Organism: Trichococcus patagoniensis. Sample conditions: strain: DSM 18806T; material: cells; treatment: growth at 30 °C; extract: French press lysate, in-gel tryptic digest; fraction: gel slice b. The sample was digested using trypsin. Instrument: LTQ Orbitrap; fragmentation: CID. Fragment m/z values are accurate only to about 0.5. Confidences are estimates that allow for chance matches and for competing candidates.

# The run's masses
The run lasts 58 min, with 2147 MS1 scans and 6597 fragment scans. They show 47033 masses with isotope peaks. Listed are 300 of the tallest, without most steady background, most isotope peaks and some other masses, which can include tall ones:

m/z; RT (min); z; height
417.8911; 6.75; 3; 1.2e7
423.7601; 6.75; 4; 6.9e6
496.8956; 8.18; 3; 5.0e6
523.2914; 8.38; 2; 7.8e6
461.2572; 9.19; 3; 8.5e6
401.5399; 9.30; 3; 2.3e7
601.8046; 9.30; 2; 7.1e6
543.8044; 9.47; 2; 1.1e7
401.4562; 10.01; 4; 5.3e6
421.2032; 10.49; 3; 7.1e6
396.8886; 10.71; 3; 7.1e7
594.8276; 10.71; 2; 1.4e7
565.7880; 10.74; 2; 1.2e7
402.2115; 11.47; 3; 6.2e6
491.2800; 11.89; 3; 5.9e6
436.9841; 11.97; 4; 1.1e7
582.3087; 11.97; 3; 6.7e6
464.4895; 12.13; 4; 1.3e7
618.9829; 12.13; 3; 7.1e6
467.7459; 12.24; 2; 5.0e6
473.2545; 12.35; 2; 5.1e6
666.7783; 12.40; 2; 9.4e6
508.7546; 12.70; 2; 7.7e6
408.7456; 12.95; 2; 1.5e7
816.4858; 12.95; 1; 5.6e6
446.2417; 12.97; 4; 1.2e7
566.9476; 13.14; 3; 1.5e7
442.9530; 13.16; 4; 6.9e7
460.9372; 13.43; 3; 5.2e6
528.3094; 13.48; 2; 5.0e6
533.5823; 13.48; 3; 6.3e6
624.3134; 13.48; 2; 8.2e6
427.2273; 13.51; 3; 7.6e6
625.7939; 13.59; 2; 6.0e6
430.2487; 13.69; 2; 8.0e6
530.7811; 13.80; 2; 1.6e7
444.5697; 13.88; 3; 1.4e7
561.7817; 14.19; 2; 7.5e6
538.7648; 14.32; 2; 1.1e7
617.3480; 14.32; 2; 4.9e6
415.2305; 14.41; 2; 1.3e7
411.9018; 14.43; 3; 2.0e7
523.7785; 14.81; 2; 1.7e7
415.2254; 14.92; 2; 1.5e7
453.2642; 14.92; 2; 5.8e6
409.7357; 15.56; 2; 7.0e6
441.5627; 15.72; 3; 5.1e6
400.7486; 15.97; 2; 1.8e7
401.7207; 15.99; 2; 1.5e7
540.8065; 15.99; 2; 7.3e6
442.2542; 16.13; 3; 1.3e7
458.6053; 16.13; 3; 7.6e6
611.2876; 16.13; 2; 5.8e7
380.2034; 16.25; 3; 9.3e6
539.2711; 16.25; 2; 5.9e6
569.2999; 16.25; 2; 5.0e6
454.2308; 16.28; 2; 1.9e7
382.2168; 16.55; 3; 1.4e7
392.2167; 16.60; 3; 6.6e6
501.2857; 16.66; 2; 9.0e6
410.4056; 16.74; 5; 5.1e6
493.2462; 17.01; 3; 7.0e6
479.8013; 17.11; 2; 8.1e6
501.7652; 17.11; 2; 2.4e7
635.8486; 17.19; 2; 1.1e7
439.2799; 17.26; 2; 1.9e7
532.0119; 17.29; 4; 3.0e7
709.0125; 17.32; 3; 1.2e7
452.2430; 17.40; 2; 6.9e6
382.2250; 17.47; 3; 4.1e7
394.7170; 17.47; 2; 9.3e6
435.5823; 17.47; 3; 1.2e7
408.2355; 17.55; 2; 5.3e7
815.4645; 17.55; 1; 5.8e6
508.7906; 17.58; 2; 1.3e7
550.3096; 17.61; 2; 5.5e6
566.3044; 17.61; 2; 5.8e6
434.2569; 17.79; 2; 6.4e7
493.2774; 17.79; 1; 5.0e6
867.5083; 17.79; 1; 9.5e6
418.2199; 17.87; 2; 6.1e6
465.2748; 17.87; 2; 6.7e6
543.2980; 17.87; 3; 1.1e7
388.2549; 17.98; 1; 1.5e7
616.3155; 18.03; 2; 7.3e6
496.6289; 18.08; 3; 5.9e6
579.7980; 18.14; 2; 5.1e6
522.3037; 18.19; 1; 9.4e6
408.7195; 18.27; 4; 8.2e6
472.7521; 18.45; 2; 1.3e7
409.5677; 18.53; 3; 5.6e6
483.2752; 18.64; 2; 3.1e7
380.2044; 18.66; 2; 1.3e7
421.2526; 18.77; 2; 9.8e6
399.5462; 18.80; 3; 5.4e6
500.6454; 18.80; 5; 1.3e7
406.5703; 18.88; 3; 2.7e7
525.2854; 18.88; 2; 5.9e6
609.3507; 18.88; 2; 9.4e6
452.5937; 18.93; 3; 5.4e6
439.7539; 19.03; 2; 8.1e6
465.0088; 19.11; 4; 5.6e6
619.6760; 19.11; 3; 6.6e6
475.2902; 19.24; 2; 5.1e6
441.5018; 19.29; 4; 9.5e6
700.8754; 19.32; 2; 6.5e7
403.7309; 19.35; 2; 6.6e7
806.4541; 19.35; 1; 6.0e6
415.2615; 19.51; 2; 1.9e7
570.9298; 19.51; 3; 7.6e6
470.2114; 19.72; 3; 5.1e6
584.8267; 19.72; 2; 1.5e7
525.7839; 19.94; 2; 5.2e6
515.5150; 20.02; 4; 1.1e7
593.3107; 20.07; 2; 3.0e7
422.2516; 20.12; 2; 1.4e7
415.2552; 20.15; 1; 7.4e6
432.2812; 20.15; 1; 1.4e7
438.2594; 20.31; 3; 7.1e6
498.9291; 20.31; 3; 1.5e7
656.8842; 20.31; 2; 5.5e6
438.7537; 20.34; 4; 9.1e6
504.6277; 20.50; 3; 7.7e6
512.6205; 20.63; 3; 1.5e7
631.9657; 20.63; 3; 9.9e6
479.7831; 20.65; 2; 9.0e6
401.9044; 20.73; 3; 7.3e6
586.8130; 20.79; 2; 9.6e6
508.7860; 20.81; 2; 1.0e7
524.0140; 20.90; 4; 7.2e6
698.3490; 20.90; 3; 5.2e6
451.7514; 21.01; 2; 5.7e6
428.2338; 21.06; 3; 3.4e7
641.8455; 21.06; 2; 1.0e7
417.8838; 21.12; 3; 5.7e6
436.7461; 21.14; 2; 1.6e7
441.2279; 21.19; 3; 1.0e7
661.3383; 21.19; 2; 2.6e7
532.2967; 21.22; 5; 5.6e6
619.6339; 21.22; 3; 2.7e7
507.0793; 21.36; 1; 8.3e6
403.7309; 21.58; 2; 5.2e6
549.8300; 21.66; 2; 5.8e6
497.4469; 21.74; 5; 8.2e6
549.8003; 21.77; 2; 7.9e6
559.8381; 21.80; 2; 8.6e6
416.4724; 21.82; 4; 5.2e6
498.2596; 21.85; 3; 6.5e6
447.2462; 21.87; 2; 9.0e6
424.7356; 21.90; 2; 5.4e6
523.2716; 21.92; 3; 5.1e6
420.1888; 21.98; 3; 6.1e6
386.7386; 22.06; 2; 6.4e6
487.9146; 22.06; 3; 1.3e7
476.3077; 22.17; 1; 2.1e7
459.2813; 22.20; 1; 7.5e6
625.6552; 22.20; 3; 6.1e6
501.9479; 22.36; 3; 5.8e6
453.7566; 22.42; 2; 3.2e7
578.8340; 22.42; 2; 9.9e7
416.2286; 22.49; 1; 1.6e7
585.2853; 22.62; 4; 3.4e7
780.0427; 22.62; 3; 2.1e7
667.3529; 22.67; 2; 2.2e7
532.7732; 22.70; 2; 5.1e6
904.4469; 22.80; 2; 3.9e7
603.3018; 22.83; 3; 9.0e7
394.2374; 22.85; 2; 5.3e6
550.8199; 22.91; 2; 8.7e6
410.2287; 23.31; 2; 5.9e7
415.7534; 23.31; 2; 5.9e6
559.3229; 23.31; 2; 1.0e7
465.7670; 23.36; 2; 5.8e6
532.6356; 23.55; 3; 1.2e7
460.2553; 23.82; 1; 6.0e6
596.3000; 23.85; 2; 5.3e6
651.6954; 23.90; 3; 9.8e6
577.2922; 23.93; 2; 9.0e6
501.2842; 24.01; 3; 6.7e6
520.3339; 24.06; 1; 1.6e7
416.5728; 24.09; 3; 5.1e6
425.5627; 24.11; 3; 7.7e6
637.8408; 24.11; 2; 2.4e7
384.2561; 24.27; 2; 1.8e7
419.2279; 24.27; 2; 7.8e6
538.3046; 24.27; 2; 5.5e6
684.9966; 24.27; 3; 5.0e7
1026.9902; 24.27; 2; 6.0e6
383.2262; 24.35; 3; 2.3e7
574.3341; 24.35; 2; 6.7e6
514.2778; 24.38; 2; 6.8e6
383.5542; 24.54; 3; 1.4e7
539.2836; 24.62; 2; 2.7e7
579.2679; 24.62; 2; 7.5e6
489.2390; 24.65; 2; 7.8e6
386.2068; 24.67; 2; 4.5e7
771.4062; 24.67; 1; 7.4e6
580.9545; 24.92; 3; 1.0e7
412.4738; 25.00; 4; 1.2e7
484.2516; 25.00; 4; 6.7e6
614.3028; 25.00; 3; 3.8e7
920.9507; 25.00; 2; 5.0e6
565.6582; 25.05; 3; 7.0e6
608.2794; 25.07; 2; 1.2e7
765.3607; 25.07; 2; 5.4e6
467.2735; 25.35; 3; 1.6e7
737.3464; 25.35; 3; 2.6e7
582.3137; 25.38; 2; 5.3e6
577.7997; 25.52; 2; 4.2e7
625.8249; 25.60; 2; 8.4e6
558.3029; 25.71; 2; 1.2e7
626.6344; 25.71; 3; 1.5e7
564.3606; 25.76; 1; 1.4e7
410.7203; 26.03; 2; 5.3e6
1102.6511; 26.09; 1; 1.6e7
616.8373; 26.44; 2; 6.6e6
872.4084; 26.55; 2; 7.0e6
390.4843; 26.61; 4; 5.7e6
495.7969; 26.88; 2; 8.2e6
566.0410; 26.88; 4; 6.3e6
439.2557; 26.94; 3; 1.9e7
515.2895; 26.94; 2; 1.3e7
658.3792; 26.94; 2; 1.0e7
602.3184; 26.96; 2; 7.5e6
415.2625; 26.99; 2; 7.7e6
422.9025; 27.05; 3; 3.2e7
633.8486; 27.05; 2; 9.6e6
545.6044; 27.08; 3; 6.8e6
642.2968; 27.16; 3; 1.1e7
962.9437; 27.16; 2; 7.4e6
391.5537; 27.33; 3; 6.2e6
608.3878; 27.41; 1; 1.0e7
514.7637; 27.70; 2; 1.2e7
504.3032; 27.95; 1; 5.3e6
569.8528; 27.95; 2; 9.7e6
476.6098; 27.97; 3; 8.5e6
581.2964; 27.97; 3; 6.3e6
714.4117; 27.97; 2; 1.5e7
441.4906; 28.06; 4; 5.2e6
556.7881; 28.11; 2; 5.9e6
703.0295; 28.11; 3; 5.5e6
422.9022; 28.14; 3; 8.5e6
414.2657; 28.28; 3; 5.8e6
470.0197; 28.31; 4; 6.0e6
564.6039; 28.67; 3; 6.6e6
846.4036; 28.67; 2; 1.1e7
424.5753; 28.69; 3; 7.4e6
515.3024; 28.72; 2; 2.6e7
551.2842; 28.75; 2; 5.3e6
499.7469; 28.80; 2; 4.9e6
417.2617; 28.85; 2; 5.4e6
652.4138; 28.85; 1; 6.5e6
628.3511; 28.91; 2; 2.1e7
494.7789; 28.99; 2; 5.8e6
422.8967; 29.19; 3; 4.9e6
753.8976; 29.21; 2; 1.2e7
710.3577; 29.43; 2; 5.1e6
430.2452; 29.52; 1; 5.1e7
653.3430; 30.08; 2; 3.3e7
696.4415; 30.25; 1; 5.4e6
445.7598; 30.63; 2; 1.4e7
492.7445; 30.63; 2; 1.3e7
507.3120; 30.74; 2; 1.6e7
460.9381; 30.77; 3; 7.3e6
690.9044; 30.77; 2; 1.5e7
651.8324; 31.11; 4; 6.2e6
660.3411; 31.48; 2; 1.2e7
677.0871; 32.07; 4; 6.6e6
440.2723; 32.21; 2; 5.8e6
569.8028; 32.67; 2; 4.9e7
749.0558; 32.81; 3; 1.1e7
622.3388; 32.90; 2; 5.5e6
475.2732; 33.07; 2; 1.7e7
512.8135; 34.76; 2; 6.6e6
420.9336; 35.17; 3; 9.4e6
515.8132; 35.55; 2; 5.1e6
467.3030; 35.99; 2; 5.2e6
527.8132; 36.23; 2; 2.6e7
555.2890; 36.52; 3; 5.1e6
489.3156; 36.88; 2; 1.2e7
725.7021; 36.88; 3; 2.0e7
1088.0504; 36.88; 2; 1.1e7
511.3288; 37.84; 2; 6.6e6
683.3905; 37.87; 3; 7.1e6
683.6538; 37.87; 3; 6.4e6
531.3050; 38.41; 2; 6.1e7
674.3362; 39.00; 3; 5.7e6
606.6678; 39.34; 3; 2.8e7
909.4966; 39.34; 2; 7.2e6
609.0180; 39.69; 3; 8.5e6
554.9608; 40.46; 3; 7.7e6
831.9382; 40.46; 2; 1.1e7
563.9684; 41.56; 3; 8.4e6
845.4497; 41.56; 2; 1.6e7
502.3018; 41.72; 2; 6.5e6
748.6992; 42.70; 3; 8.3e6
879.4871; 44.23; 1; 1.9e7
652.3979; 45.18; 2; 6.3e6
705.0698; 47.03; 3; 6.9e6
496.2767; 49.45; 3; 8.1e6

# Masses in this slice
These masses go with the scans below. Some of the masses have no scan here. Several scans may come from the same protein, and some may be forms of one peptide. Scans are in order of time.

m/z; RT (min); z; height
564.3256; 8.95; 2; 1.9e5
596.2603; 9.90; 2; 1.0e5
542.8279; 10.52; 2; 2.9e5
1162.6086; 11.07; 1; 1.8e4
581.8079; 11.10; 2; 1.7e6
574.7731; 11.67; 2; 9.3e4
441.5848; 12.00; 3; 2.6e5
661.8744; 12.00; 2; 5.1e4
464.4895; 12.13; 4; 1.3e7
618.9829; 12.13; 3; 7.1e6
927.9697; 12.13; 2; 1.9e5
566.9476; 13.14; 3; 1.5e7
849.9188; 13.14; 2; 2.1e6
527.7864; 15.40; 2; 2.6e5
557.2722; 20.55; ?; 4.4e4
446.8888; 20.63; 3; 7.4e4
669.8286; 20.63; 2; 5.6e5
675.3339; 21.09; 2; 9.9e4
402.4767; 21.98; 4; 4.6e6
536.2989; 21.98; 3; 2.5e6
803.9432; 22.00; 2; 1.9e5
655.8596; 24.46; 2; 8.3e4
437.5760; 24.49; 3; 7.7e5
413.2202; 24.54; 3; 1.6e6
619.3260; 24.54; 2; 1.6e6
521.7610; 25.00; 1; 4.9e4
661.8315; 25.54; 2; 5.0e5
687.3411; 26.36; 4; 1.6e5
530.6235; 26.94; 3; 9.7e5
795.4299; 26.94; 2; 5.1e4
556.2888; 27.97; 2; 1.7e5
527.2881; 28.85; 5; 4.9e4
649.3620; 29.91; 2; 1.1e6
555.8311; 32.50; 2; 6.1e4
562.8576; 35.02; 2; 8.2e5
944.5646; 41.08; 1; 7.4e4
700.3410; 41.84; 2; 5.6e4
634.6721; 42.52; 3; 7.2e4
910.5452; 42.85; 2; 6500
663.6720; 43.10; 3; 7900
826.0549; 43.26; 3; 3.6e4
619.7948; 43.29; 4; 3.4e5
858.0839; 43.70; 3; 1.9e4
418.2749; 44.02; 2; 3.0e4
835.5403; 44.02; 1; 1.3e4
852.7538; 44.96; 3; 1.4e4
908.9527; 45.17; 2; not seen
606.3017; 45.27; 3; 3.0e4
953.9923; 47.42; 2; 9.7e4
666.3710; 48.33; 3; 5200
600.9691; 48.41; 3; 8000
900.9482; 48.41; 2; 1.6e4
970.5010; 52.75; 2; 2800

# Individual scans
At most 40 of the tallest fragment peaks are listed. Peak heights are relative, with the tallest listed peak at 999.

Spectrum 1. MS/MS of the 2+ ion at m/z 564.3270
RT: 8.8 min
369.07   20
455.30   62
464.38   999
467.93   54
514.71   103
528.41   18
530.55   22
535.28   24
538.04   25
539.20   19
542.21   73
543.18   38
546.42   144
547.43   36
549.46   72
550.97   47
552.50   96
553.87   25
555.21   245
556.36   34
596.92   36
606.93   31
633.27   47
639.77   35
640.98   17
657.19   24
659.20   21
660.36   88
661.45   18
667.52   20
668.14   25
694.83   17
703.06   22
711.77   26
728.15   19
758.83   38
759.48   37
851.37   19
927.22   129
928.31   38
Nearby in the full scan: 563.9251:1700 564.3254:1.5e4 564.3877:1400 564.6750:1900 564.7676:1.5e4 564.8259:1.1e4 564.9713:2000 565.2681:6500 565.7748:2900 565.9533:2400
Matched peaks:
ion	m/z
y9²⁺	464.38
y10²⁺	514.71
prec-H2O²⁺	555.21
y6	660.36
y6 isotope	661.45
b7	668.14
y7	759.48
y9	927.22
y9 isotope	928.31
Shortlist:
- VTPAVAEKANK | 0.99

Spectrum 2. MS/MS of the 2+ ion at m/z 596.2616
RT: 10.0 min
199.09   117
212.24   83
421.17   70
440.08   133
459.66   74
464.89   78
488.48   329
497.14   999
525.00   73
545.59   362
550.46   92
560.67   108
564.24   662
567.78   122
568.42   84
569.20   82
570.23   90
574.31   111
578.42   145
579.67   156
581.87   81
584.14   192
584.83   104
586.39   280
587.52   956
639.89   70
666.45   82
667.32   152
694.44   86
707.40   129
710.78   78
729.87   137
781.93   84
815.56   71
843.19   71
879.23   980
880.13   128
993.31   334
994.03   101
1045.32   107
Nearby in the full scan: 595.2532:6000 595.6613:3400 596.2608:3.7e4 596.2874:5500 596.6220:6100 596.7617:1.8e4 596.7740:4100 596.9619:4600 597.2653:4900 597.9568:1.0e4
Matched peaks:
ion	m/z
b2	199.09
y3	421.17
y7²⁺	440.08
y8²⁺	497.14
b5	525.00
y9²⁺	545.59
prec-H2O²⁺	587.52
y5	667.32
y7	879.23
y7 isotope	880.13
y8	993.31
b9	1045.32
Shortlist:
- TPNPDVM[Oxidation]C[Carbamidomethyl]NK | 0.99

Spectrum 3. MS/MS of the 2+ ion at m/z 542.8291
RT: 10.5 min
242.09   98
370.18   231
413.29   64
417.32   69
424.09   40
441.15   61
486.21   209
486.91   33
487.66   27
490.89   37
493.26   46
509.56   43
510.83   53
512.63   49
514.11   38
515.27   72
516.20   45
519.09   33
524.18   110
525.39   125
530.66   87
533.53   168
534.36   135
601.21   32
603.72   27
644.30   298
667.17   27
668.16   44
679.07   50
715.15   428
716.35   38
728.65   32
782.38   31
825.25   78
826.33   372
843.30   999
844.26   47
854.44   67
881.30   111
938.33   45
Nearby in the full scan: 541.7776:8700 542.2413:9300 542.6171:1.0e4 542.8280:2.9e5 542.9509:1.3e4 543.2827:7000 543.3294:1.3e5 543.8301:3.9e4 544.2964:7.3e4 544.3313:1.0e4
Matched peaks:
ion	m/z
b2	242.09
b3	370.18
b4-NH3	424.09
b4	441.15
y10²⁺	486.21
prec-H2O²⁺	533.53
y7	644.30
b7	668.16
y8	715.15
b8	782.38
y9-NH3	826.33
y9	843.30
y9 isotope	844.26
b9	881.30
b10	938.33
Shortlist:
- LKQAGAVNVGK | 0.99

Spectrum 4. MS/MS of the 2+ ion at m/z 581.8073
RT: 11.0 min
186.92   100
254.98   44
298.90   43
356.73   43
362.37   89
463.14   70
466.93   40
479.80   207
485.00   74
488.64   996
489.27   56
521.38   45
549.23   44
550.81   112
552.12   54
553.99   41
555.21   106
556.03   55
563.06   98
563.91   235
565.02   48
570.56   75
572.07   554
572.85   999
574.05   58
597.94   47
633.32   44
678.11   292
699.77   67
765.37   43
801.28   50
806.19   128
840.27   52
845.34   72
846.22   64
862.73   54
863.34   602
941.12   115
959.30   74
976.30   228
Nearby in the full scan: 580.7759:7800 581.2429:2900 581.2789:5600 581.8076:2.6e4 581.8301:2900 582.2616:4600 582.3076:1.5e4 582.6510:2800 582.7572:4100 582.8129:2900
Matched peaks:
ion	m/z
b2	186.92
y5	463.14
b5-H2O	466.93
y10-H2O²⁺	479.80
b5	485.00
y10²⁺	488.64
b6-NH3	555.21
b6	572.07
prec-H2O²⁺	572.85
y7	678.11
b8	801.28
y8	806.19
b9-H2O	840.27
y9-H2O	845.34
y9	863.34
y10	976.30
Shortlist:
- SVIGQSQTGTGK | 0.99

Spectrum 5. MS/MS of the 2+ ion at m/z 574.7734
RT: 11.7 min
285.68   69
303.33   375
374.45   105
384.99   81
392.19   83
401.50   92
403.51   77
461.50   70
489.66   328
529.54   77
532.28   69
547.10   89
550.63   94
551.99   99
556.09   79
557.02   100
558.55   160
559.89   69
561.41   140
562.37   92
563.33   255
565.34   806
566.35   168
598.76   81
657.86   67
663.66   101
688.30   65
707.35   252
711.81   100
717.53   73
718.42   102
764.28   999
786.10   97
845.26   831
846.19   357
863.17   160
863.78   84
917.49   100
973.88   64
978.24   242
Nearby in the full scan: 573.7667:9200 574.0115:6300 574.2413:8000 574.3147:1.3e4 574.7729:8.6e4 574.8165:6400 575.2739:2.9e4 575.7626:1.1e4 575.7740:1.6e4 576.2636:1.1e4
Matched peaks:
ion	m/z
y3	303.33
b4	384.99
y9²⁺	489.66
prec-H2O²⁺	565.34
y6	707.35
y7	764.28
y8	863.17
b9	917.49
y9	978.24
Shortlist:
- AVDVGQM[Oxidation]EAGR | 0.99

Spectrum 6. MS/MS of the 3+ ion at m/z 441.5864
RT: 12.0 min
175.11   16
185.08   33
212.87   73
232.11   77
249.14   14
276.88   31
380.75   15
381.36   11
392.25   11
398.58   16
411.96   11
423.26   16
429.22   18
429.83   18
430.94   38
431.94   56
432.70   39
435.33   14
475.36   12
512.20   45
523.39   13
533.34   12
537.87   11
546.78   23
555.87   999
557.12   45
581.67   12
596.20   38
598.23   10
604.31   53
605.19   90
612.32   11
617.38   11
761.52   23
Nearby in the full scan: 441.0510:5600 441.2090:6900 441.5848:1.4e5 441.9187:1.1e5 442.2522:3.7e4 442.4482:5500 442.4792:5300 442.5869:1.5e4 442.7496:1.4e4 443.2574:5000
Matched peaks:
ion	m/z
a2	185.08
y8²⁺	430.94
y9²⁺	512.20
y10-H2O²⁺	546.78
y10²⁺	555.87
y11²⁺	605.19
y7	761.52
Shortlist:
- IVSYVGGTDKKR | 0.99

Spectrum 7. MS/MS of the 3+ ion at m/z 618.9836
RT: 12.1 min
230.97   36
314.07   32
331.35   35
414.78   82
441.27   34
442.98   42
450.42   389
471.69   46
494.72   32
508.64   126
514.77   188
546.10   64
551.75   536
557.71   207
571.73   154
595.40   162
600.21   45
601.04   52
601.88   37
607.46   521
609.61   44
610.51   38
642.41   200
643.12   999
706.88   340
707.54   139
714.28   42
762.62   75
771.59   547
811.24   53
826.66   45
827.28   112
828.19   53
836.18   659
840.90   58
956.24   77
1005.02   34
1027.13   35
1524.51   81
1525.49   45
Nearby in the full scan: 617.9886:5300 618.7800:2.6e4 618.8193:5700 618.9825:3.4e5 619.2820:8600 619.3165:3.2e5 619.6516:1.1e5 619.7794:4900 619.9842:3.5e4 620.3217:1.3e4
Matched peaks:
ion	m/z
y8-H2O²⁺	441.27
b4	442.98
y8²⁺	450.42
y13³⁺	471.69
y14-H2O³⁺	508.64
y9²⁺ or y14³⁺	514.77
y15³⁺	557.71
y10²⁺	571.73
y16³⁺	595.40
y11²⁺	607.46
y12²⁺	643.12
y13²⁺	706.88
y6-NH3	714.28
y14²⁺	771.59
y7-NH3	811.24
y15-H2O²⁺	826.66
b8	827.28
y15²⁺	836.18
b16²⁺	840.90
b9	956.24
b10	1027.13
b15	1524.51
b15 isotope	1525.49
Shortlist:
- ALEEKAANEAPAAEERR | 0.99

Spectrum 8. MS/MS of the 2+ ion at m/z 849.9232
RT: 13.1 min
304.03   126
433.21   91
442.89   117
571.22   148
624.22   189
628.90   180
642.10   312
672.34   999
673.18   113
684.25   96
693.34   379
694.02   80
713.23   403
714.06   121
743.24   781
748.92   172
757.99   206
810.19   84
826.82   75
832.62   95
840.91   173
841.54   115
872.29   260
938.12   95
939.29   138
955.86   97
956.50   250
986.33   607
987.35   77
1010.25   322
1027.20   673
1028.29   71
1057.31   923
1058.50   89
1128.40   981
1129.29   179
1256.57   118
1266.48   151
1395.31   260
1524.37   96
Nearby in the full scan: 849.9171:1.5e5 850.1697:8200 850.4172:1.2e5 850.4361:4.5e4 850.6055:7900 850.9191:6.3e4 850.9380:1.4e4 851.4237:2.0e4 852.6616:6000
Against scan 7, this peptide measures about 156.10 Da lighter. Recurring here: scan 7's b10. Moved by the same mass, divided by the ion's charge: that scan's y13²⁺ to 628.90 (y12²⁺ here), y14²⁺ to 693.34 (y13²⁺ here), y15²⁺ to 757.99 (y14²⁺ here).
Matched peaks:
ion	m/z
y2	304.03
y3	433.21
b5	571.22
b6-H2O	624.22
y12²⁺	628.90
b6	642.10
y6	672.34
y6 isotope	673.18
y13-H2O²⁺	684.25
y13²⁺	693.34
b7	713.23
b7 isotope	714.06
y7	743.24
y14-H2O²⁺	748.92
y14²⁺	757.99
b8-NH3	810.19
prec-H2O²⁺	840.91
y8	872.29
b9-NH3	939.29
y9	986.33
y9 isotope	987.35
b10	1027.20
b10 isotope	1028.29
y10	1057.31
y10 isotope	1058.50
y11	1128.40
y11 isotope	1129.29
y12	1256.57
b13	1266.48
Shortlist:
- ALEEKAANEAPAAEER | 0.99

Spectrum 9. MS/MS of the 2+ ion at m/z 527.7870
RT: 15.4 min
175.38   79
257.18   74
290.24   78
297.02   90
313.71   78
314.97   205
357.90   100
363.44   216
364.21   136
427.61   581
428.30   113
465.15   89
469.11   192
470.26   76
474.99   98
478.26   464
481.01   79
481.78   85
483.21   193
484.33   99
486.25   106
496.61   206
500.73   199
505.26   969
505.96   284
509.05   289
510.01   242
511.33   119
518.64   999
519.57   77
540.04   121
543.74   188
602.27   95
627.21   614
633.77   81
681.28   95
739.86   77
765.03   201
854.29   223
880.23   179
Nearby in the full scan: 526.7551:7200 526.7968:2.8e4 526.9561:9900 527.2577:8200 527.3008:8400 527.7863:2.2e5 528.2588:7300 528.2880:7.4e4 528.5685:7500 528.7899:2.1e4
Matched peaks:
ion	m/z
y2	290.24
b3-H2O	297.02
b3	314.97
y7²⁺	427.61
y8²⁺	478.26
prec-H2O²⁺	518.64
y4	540.04
y5	627.21
y7	854.29
b8	880.23
Shortlist:
- VTNLSHLDR | 0.99

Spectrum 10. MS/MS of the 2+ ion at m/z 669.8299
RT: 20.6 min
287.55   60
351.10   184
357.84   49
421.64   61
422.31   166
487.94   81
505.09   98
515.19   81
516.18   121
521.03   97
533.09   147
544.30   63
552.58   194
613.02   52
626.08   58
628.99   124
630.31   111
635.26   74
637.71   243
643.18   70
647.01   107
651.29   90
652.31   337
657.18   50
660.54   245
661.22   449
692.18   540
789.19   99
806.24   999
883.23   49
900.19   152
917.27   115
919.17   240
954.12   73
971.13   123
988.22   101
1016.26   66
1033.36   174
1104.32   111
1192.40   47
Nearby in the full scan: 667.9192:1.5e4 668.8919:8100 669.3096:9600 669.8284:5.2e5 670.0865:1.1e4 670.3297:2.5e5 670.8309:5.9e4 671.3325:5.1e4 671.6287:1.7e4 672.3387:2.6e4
Matched peaks:
ion	m/z
y3	351.10
a5	505.09
b5-H2O	515.19
b5-NH3	516.18
y5	521.03
b5	533.09
y11²⁺	552.58
y6	635.26
b6	647.01
prec-H2O²⁺	660.54
y7	692.18
y8-NH3	789.19
y8	806.24
b9-NH3	900.19
b9	917.27
y9	919.17
b10	988.22
y10-NH3	1016.26
y10	1033.36
y11	1104.32
b12	1192.40
Shortlist:
- FSANLNGNVAGM[Oxidation]K | 0.99

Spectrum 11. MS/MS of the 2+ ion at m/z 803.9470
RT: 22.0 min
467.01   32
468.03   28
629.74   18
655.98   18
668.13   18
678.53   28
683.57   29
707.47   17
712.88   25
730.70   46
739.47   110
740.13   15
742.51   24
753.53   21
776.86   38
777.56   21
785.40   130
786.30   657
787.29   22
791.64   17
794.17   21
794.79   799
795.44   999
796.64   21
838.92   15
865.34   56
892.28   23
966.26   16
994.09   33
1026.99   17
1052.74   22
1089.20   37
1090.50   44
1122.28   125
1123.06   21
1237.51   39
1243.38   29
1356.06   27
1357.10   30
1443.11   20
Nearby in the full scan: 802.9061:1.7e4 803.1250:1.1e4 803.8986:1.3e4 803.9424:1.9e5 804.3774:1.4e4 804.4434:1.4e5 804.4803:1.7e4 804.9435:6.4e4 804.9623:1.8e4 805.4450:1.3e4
Matched peaks:
ion	m/z
b4-H2O	467.01
y13²⁺	739.47
b6	742.51
prec-H2O²⁺	794.79
y8	865.34
y10	1122.28
y11	1237.51
b11-NH3	1243.38
Shortlist:
- QIKDKENGSFLLSK | 0.99

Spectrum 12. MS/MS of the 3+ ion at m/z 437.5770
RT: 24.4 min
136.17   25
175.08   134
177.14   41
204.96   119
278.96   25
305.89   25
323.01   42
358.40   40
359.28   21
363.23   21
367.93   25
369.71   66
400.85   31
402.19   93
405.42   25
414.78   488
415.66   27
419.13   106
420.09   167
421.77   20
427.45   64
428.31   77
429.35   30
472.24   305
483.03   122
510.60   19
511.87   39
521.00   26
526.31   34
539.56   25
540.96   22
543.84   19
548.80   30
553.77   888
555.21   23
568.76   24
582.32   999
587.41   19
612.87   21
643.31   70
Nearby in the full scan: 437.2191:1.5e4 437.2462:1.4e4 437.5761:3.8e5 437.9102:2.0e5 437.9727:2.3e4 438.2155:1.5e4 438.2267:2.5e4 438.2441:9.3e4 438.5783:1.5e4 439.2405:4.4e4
Matched peaks:
ion	m/z
b2	204.96
b7²⁺	363.23
b3	367.93
y8²⁺	414.78
y9²⁺	472.24
b4	483.03
b10²⁺	526.31
y10²⁺	553.77
y11²⁺	582.32
y6	643.31
Shortlist:
- FGYDGKGQVVLK | 0.99

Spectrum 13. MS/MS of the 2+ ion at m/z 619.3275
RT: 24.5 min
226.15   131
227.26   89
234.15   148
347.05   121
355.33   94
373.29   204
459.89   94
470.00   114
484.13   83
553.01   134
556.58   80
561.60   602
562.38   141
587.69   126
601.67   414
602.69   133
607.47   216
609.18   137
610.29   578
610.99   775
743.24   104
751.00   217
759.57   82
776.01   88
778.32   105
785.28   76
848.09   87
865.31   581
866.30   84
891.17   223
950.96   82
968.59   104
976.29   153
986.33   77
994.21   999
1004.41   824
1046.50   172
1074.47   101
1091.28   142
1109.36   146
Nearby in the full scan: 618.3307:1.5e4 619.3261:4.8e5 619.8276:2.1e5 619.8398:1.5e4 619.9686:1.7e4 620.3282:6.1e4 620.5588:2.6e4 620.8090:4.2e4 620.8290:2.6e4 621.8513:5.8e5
Matched peaks:
ion	m/z
b2-H2O	226.15
y2	234.15
y3	347.05
b4-NH3	470.00
y10²⁺	561.60
y5	607.47
prec-H2O²⁺	610.29
prec-NH3²⁺	610.99
b7	778.32
y8	865.31
y8 isotope	866.30
b8	891.17
y9-H2O or a9	976.29
b9-H2O	986.33
y9	994.21
b9	1004.41
b10-NH3	1074.47
b10	1091.28
Shortlist:
- DKENGSFLLSK | 0.99

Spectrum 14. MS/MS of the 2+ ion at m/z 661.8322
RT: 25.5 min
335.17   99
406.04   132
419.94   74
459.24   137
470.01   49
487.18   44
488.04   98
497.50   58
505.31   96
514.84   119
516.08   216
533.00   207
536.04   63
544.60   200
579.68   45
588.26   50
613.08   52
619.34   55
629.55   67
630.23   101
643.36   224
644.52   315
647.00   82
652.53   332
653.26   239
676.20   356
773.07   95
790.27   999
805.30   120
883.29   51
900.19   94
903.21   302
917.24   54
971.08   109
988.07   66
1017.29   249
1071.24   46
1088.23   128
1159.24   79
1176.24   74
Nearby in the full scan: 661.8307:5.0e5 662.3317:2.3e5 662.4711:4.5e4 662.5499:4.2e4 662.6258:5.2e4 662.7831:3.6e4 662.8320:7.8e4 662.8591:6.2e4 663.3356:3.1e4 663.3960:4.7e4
Relative to scan 10, this peptide measures about 16.00 Da lighter. Shared peaks include scan 10's b5, b6, b9 and b10. Shifted by that mass: that scan's b12 to 1176.24, y3 to 335.17, y6 to 619.34, y7 to 676.20, y8 to 790.27.
Matched peaks:
ion	m/z
y3	335.17
y4	406.04
b4	419.94
y5-H2O	487.18
y5-NH3	488.04
y5 or a5	505.31
b5-NH3	516.08
b5	533.00
y11²⁺	544.60
y12²⁺	588.26
y6	619.34
b6-NH3	630.23
b6	647.00
prec-H2O²⁺	652.53
y7	676.20
y8-NH3	773.07
y8	790.27
b9-NH3	900.19
y9	903.21
b9	917.24
b10	988.07
y10	1017.29
y11-NH3	1071.24
y11	1088.23
b12-NH3	1159.24
b12	1176.24
Shortlist:
- FSANLNGNVAGMK | 0.99

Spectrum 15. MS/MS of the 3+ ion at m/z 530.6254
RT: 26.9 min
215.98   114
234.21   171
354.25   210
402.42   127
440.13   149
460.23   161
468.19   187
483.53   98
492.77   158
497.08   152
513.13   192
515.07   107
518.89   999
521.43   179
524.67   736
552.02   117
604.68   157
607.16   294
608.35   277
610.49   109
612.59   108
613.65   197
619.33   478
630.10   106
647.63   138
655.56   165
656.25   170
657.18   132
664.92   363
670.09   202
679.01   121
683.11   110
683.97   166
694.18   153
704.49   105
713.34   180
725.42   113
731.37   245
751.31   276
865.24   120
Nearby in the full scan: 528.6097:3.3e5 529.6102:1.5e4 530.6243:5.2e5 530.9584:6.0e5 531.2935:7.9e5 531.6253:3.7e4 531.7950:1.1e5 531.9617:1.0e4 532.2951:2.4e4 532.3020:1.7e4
Relative to scan 13, the neutral mass is about 352.21 Da heavier. The peaks in common include that scan's y2, y5 and y8.
Matched peaks:
ion	m/z
y2-H2O	215.98
y2	234.21
y4	460.23
b4	468.19
prec-H2O³⁺	524.67
y5	607.16
y11²⁺	619.33
b12²⁺	679.01
y6	694.18
b6	725.42
y7	751.31
y8	865.24
Shortlist:
- [Gln->pyro-Glu]-QIKDKENGSFLLSK | 0.99

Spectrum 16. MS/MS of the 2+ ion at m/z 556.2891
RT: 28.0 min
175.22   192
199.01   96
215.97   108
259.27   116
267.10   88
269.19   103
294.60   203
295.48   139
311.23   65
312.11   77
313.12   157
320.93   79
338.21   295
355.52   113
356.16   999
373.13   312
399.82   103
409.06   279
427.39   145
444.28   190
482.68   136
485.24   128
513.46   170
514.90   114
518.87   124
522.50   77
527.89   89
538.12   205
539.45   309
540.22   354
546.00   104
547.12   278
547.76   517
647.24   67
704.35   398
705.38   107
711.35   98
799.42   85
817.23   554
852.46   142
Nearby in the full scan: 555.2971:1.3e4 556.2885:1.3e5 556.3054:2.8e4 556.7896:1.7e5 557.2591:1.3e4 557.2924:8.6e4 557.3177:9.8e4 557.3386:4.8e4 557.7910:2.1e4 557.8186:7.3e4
Matched peaks:
ion	m/z
y1	175.22
a2	267.10
y2	338.21
prec-H2O²⁺	547.76
y5	647.24
y6	704.35
y6 isotope	705.38
y7-H2O	799.42
y7	817.23
Shortlist:
- FFLGTAHYR | 0.99

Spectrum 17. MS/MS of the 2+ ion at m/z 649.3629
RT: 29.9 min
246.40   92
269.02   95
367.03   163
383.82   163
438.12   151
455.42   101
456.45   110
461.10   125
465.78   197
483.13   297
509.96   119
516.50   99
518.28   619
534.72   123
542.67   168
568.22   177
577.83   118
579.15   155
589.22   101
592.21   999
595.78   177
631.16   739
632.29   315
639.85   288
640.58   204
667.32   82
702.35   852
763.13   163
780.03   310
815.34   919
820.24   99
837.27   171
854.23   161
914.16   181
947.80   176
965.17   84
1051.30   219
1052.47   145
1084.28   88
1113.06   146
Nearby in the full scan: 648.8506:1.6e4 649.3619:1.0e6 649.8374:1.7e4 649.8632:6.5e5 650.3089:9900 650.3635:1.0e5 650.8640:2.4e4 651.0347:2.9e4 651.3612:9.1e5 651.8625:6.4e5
Matched peaks:
ion	m/z
b3	269.02
b4-NH3	367.03
b4	383.82
y4	461.10
b5	483.13
y5	518.28
b6-NH3	579.15
y12²⁺	592.21
y6	631.16
y6 isotope	632.29
b7	667.32
y7	702.35
b8-NH3	763.13
b8	780.03
y8	815.34
b9-NH3	820.24
b9	837.27
y9	914.16
b10	965.17
Shortlist:
- NPGDVLAIGQSVK | 0.99

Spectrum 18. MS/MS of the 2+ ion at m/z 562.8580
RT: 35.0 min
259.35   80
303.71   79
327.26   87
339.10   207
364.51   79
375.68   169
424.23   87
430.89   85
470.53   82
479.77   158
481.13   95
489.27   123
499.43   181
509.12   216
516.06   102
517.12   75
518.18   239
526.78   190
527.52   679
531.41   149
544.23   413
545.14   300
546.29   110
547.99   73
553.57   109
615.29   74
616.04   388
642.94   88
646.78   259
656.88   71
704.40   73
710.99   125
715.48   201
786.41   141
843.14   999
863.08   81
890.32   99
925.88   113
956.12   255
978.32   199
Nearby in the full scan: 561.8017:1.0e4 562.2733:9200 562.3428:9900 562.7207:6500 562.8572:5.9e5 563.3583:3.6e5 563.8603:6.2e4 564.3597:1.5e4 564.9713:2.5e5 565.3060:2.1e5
Matched peaks:
ion	m/z
b4	339.10
b6	509.12
y11²⁺	527.52
prec-H2O²⁺	553.57
y6	616.04
y7	715.48
y8	786.41
y9	843.14
b11	978.32
Shortlist:
- APIGAVLTGVVK | 0.99

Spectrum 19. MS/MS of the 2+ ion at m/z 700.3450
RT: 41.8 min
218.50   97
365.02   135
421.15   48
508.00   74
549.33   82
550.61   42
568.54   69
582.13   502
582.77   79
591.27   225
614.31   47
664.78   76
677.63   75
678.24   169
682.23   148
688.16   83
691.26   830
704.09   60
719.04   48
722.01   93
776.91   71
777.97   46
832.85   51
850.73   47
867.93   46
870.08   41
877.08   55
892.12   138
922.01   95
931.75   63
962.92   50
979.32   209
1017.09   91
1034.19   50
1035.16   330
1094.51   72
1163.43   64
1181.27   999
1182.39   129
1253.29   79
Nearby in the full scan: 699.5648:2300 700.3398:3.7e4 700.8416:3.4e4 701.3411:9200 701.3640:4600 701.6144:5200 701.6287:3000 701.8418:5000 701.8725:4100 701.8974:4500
Matched peaks:
ion	m/z
y3	365.02
b4	421.15
b5	508.00
y5	549.33
y11-H2O²⁺	582.13
y11²⁺	591.27
y12²⁺	664.78
y6	678.24
prec-H2O²⁺	691.26
b7-H2O	704.09
b7	722.01
y8	892.12
b9	922.01
y9	979.32
b10-H2O	1017.09
b10	1035.16
y10	1094.51
y11-H2O	1163.43
y11	1181.27
b12	1253.29
Shortlist:
- AFSDSDVEALFAK | 0.99

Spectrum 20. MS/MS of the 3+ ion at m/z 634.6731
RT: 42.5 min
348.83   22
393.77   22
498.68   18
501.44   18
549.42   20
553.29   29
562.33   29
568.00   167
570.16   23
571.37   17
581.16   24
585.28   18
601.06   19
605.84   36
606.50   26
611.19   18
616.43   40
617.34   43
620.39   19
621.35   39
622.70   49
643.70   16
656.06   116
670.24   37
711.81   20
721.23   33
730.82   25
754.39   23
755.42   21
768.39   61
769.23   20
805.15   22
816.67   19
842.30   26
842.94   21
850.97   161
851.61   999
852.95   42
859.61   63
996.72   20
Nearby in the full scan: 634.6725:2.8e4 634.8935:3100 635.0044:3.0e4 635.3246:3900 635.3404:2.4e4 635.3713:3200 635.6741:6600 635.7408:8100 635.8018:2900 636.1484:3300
Matched peaks:
ion	m/z
y15³⁺	568.00
y12²⁺	656.06
y15²⁺	851.61
Shortlist:
- SIFNETLTSLHEGLVNK | 0.90

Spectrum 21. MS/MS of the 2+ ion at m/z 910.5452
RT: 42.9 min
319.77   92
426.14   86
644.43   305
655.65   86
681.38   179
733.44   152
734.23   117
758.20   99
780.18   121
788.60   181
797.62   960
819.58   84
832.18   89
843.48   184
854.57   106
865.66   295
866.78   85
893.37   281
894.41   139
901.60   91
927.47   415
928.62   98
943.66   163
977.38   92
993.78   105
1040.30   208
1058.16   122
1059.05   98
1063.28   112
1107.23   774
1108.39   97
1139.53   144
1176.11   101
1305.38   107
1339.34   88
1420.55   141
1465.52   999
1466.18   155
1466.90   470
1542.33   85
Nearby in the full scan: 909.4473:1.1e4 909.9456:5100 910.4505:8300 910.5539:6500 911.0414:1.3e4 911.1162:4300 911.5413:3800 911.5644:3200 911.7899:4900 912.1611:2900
Matched peaks:
ion	m/z
y7	644.43
b6	681.38
y15²⁺	733.44
b7	780.18
y16²⁺	797.62
b8	893.37
b8 isotope	894.41
prec-H2O²⁺	901.60
y10	927.47
y10 isotope	928.62
y11	1040.30
b10	1063.28
y12	1139.53
y15	1465.52
Shortlist:
- ILKPNDVIGIIGGGQLGR | 0.90

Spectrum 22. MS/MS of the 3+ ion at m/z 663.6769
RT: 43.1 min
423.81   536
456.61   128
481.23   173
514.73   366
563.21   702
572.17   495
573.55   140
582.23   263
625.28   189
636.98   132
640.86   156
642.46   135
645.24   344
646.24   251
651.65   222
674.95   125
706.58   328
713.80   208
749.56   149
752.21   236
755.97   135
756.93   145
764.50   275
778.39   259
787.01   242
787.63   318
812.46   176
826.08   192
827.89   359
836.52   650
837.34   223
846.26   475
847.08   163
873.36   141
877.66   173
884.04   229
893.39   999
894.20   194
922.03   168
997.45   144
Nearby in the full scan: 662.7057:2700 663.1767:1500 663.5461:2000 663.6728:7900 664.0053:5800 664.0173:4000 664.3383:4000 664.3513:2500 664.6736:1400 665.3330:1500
Matched peaks:
ion	m/z
y7²⁺	423.81
y8²⁺	481.23
b12²⁺	514.73
y5	563.21
b13²⁺	572.17
y10²⁺	582.23
b15²⁺	713.80
b16-H2O²⁺	778.39
b16²⁺	787.63
b10	826.08
b17-H2O²⁺	827.89
b17²⁺	836.52
y7	846.26
y7 isotope	847.08
b18²⁺	893.39
b19²⁺ or y19-H2O²⁺	922.03
Shortlist:
- KGLGIGGGGESDDPWFVIGK | 0.99

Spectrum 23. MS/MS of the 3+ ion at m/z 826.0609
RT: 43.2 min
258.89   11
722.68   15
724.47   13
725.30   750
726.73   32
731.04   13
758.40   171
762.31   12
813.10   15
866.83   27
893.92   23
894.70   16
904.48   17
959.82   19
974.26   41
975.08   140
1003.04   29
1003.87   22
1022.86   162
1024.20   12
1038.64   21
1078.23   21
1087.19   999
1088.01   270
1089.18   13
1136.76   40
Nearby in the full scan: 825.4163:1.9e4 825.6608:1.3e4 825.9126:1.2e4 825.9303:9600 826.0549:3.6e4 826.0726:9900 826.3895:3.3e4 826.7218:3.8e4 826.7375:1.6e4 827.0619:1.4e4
Matched peaks:
ion	m/z
y19³⁺	725.30
y20³⁺ or b20³⁺	758.40
y15²⁺	893.92
y17²⁺	1003.04
y18²⁺	1038.64
y19-H2O²⁺	1078.23
y19²⁺	1087.19
y20²⁺	1136.76
Shortlist:
- GFVPASMVEDHFVEDFSSYKGK | 0.90

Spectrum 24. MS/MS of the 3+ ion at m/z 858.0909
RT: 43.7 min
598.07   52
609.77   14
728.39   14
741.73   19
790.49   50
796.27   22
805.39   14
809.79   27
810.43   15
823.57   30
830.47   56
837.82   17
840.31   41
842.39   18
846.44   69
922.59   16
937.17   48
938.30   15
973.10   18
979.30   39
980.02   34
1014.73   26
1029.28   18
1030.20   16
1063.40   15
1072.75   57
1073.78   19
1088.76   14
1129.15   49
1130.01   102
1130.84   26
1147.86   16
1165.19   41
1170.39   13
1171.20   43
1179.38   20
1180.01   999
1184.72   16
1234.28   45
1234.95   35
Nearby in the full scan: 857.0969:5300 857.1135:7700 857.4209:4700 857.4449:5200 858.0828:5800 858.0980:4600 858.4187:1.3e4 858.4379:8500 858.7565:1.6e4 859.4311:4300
Matched peaks:
ion	m/z
y15²⁺	809.79
b8-H2O	823.57
y21²⁺	1130.01
y22-H2O²⁺	1171.20
y22²⁺	1180.01
Shortlist:
- NVTDNALLLEAISGYDAKDSTSM[Oxidation]K | 0.90

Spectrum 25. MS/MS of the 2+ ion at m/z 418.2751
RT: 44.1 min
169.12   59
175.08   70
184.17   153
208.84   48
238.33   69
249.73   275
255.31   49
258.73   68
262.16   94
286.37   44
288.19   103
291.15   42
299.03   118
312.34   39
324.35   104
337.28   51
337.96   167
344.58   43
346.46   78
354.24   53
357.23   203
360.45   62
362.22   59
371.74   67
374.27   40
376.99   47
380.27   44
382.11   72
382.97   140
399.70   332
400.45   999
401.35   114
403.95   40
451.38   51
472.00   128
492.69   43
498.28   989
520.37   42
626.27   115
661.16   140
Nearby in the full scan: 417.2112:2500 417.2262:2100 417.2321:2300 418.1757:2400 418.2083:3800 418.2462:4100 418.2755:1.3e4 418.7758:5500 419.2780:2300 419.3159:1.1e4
Matched peaks:
ion	m/z
y1	175.08
y4²⁺	249.73
y2	288.19
b3	337.96
y4	498.28
b6	661.16
Shortlist:
- [Gln->pyro-Glu]-QIIPIIR | 0.95

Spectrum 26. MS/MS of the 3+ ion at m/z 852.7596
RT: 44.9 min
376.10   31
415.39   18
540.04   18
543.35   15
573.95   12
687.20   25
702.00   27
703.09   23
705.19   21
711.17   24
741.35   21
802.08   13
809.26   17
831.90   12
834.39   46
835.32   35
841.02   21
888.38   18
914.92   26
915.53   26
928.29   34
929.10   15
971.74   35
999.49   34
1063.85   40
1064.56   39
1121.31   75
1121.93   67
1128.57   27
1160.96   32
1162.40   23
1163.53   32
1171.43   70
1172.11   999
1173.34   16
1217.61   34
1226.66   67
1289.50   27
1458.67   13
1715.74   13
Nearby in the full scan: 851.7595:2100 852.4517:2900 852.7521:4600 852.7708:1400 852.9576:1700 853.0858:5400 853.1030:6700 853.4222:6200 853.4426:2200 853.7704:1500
Matched peaks:
ion	m/z
y13²⁺	702.00
y17²⁺	914.92
y18²⁺	971.74
y21²⁺	1121.93
y10-NH3	1128.57
y22²⁺	1172.11
y12	1289.50
y16	1715.74
Shortlist:
- NVTDNALLLEAISGYDAKDSTSMK | 0.90

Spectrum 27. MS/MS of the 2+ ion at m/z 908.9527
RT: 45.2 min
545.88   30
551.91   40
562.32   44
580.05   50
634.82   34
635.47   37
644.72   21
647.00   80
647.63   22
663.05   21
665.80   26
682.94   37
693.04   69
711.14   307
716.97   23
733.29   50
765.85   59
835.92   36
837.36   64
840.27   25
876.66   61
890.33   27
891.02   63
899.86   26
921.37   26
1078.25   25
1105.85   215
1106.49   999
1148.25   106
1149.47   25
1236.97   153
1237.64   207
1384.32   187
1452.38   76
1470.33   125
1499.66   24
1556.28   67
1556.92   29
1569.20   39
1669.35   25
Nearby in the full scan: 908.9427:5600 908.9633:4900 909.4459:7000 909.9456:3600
Matched peaks:
ion	m/z
b5	580.05
b6	711.14
y7	733.29
prec-H2O²⁺	899.86
b8	921.37
y10	1106.49
y11	1237.64
y12	1384.32
b13-H2O	1452.38
b13	1470.33
y13	1499.66
Shortlist:
- M[Oxidation]LGDFMPIYDATVVTK | 0.99

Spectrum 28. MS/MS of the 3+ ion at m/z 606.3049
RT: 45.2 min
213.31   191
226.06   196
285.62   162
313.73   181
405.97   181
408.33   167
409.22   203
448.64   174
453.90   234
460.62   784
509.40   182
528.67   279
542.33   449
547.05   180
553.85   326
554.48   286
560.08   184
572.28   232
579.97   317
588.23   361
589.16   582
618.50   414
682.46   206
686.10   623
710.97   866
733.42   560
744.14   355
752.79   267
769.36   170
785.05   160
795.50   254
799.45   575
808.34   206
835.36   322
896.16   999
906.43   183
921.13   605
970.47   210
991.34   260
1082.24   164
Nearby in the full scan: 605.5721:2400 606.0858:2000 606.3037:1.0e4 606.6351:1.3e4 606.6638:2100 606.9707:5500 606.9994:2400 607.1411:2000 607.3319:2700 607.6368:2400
The same neutral mass as scan 27, in a different charge state and at about the same time. The peaks in common include scan 27's b5, b6, b8 and y7.
Matched peaks:
ion	m/z
y8²⁺	448.64
b9²⁺	542.33
y5	547.05
y10²⁺	553.85
b5	579.97
b12²⁺	686.10
b6	710.97
y7	733.42
b14²⁺	785.05
b7	808.34
y15²⁺	835.36
y8	896.16
b8	921.13
y9-H2O	991.34
Shortlist:
- M[Oxidation]LGDFMPIYDATVVTK | 0.85
- MLGDFM[Oxidation]PIYDATVVTK | 0.15
Localization is not certain.

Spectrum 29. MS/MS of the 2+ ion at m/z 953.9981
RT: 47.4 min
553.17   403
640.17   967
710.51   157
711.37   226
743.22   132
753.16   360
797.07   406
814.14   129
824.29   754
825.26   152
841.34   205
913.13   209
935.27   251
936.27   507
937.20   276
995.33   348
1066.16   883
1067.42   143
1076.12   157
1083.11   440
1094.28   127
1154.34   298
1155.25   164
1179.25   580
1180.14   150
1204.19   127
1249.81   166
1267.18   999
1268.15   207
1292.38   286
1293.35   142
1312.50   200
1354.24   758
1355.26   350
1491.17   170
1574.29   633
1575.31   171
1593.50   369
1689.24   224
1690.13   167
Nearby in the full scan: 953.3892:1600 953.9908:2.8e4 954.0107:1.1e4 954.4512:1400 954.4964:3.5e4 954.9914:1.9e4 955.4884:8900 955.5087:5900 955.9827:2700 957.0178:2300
Against scan 26, this peptide measures about 649.28 Da lighter. Shifted by that mass, divided by the ion's charge: that scan's y12 to 640.17 (y6 here), y16 to 1066.16 (y10 here), y21²⁺ to 797.07 (y15²⁺ here).
Matched peaks:
ion	m/z
y5	553.17
y6	640.17
y7	753.16
y15²⁺	797.07
y8	824.29
y8 isotope	825.26
b8	841.34
y9-H2O	935.27
b9-H2O or y9-NH3	936.27
y10	1066.16
b10	1083.11
b11	1154.34
b11 isotope	1155.25
y11	1179.25
y11 isotope	1180.14
y12	1292.38
y12 isotope	1293.35
Shortlist:
- NVTDNALLLEAISGYDAK | 0.99

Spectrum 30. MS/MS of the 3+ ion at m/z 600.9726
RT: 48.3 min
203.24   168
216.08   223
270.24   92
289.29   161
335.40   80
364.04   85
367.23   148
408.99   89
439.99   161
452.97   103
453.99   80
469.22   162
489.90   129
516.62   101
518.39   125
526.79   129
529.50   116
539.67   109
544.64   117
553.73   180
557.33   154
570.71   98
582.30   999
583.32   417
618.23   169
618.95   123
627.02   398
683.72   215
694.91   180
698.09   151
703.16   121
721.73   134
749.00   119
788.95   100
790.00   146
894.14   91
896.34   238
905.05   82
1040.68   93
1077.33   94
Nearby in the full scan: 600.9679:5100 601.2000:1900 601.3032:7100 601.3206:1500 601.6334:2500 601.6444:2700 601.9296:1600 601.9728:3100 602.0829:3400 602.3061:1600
Matched peaks:
ion	m/z
y7²⁺	367.23
b8²⁺	452.97
y10²⁺	553.73
y6	618.23
y8	896.34
Shortlist:
- MLGDFMPIYDATVVTK | 0.90

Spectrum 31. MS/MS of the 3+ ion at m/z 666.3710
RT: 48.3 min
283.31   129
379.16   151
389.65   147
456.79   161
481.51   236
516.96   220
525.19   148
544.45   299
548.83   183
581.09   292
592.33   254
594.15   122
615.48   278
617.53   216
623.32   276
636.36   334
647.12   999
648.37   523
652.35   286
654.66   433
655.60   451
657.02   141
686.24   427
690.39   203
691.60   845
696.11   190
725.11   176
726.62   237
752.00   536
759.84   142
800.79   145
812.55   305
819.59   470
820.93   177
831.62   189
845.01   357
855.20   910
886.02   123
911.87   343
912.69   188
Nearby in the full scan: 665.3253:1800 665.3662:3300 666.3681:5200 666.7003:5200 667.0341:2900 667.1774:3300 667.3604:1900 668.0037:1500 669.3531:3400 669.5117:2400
Matched peaks:
ion	m/z
y5	544.45
y6	615.48
y7	686.24
b8	812.55
b19²⁺	911.87
Shortlist:
- MAVAPITQDAVTLAANAALR | 0.90

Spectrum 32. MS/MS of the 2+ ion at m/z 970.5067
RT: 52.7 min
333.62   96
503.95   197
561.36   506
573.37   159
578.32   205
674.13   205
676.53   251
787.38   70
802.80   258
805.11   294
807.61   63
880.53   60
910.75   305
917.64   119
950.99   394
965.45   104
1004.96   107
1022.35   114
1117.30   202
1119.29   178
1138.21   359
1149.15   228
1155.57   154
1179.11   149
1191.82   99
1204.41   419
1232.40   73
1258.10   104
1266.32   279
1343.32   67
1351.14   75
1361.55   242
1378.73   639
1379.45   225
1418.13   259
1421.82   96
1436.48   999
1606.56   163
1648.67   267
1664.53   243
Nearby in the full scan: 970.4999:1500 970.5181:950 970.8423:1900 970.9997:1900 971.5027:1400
Matched peaks:
ion	m/z
y4	503.95
y5	561.36
y6	674.13
b8-H2O	805.11
y10	1117.30
b11	1138.21
y11	1204.41
b12	1266.32
b13-H2O	1361.55
b13	1379.45
b14	1436.48
y15	1606.56
b16	1664.53
Shortlist:
- YGLIAFASSLDQIGPMTR | 0.99

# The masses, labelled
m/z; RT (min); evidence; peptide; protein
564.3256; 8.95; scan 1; VTPAVAEKANK; purK
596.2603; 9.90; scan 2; TPNPDVM[Oxidation]C[Carbamidomethyl]NK; mnmA
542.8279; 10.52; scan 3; LKQAGAVNVGK; gatA
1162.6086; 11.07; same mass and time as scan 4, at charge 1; SVIGQSQTGTGK; cshB
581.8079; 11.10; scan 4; SVIGQSQTGTGK; cshB
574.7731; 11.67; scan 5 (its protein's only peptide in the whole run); AVDVGQM[Oxidation]EAGR; Amino acid ABC transporter substrate-binding protein (PAAT family) /amino acid ABC transporter membrane protein (PAAT family) (A0A2T5IBW2) (rests on one peptide)
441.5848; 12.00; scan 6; IVSYVGGTDKKR; cshB
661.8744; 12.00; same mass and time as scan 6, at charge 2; IVSYVGGTDKKR; cshB
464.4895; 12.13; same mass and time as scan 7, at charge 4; ALEEKAANEAPAAEERR; SSU ribosomal protein S1P (A0A2T5ILJ9)
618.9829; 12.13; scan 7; ALEEKAANEAPAAEERR; SSU ribosomal protein S1P (A0A2T5ILJ9)
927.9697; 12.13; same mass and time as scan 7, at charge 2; ALEEKAANEAPAAEERR; SSU ribosomal protein S1P (A0A2T5ILJ9)
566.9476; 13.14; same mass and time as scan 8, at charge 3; ALEEKAANEAPAAEER; SSU ribosomal protein S1P (A0A2T5ILJ9)
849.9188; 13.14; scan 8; ALEEKAANEAPAAEER; SSU ribosomal protein S1P (A0A2T5ILJ9)
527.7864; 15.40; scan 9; VTNLSHLDR; murA
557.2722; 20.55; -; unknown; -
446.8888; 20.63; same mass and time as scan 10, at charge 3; FSANLNGNVAGM[Oxidation]K; gatA
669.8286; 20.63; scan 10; FSANLNGNVAGM[Oxidation]K; gatA
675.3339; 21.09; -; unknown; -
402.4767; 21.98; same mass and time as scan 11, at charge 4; QIKDKENGSFLLSK; SSU ribosomal protein S1P (A0A2T5ILJ9)
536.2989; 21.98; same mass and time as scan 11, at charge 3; QIKDKENGSFLLSK; SSU ribosomal protein S1P (A0A2T5ILJ9)
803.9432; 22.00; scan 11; QIKDKENGSFLLSK; SSU ribosomal protein S1P (A0A2T5ILJ9)
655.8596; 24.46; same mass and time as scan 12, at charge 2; FGYDGKGQVVLK; purK
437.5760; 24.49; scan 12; FGYDGKGQVVLK; purK
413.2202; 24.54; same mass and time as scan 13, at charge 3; DKENGSFLLSK; SSU ribosomal protein S1P (A0A2T5ILJ9)
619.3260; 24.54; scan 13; DKENGSFLLSK; SSU ribosomal protein S1P (A0A2T5ILJ9)
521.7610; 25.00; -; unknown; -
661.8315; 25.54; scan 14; FSANLNGNVAGMK; gatA
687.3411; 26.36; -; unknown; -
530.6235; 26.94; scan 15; [Gln->pyro-Glu]-QIKDKENGSFLLSK; SSU ribosomal protein S1P (A0A2T5ILJ9)
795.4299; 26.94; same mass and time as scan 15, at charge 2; [Gln->pyro-Glu]-QIKDKENGSFLLSK; SSU ribosomal protein S1P (A0A2T5ILJ9)
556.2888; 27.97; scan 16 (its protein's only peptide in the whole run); FFLGTAHYR; cysS (rests on one peptide)
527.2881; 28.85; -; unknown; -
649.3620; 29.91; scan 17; NPGDVLAIGQSVK; SSU ribosomal protein S1P (A0A2T5ILJ9)
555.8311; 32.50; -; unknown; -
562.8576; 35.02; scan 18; APIGAVLTGVVK; SSU ribosomal protein S1P (A0A2T5ILJ9)
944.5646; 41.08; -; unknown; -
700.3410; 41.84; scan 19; AFSDSDVEALFAK; murA
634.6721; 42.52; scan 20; SIFNETLTSLHEGLVNK; gatA
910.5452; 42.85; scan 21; ILKPNDVIGIIGGGQLGR; purK
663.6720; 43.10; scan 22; KGLGIGGGGESDDPWFVIGK; mnmA
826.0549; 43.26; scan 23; GFVPASMVEDHFVEDFSSYKGK; SSU ribosomal protein S1P (A0A2T5ILJ9)
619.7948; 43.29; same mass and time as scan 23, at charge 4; GFVPASMVEDHFVEDFSSYKGK; SSU ribosomal protein S1P (A0A2T5ILJ9)
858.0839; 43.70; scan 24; NVTDNALLLEAISGYDAKDSTSM[Oxidation]K; gatA
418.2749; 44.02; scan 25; [Gln->pyro-Glu]-QIIPIIR; cshB
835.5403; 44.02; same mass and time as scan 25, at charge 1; [Gln->pyro-Glu]-QIIPIIR; cshB
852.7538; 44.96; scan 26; NVTDNALLLEAISGYDAKDSTSMK; gatA
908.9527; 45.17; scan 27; M[Oxidation]LGDFMPIYDATVVTK; gatA
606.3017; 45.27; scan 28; M[Oxidation]LGDFMPIYDATVVTK (site uncertain); gatA
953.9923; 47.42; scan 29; NVTDNALLLEAISGYDAK; gatA
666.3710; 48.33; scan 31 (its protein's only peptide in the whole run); MAVAPITQDAVTLAANAALR; Hydroxymethylglutaryl-CoA synthase (A0A2T5IDU4) (rests on one peptide)
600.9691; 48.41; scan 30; MLGDFMPIYDATVVTK; gatA
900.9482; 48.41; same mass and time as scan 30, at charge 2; MLGDFMPIYDATVVTK; gatA
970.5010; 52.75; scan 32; YGLIAFASSLDQIGPMTR; gatA

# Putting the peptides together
- Scans 1, 12 and 21: 3 peptides of N5-carboxyaminoimidazole ribonucleotide synthase (purK, A0A2T5IIL4). These scans cover residues 7-24, 154-165 and 230-240 of its 380 residues.
- Scans 2 and 22: 2 peptides of tRNA-specific 2-thiouridylase MnmA (mnmA, A0A2T5IR89). These scans cover residues 96-105 and 245-264 of its 374 residues.
- Scans 3, 10, 14, 20, 24, 26, 27, 28, 29, 30 and 32: 7 peptides of Glutamyl-tRNA(Gln) amidotransferase subunit A (gatA, A0A2T5IMB0). These scans cover residues 2-18, 93-119, 199-240 and 246-258 of its 484 residues.
- Scans 4, 6 and 25: 3 peptides of DEAD-box ATP-dependent RNA helicase CshB (cshB, A0A2T5ILC8). These scans cover residues 30-36, 40-51 and 102-113 of its 438 residues.
- Scans 7, 8, 11, 13, 15, 17, 18 and 23: 7 peptides of SSU ribosomal protein S1P (C8U37_10772, A0A2T5ILJ9). These scans cover residues 93-106, 148-169, 249-261, 293-304 and 366-382 of its 420 residues.
- Scans 9 and 19: 2 peptides of UDP-N-acetylglucosamine 1-carboxyvinyltransferase (murA, A0A2T5IN66). These scans cover residues 391-399 and 425-437 of its 437 residues.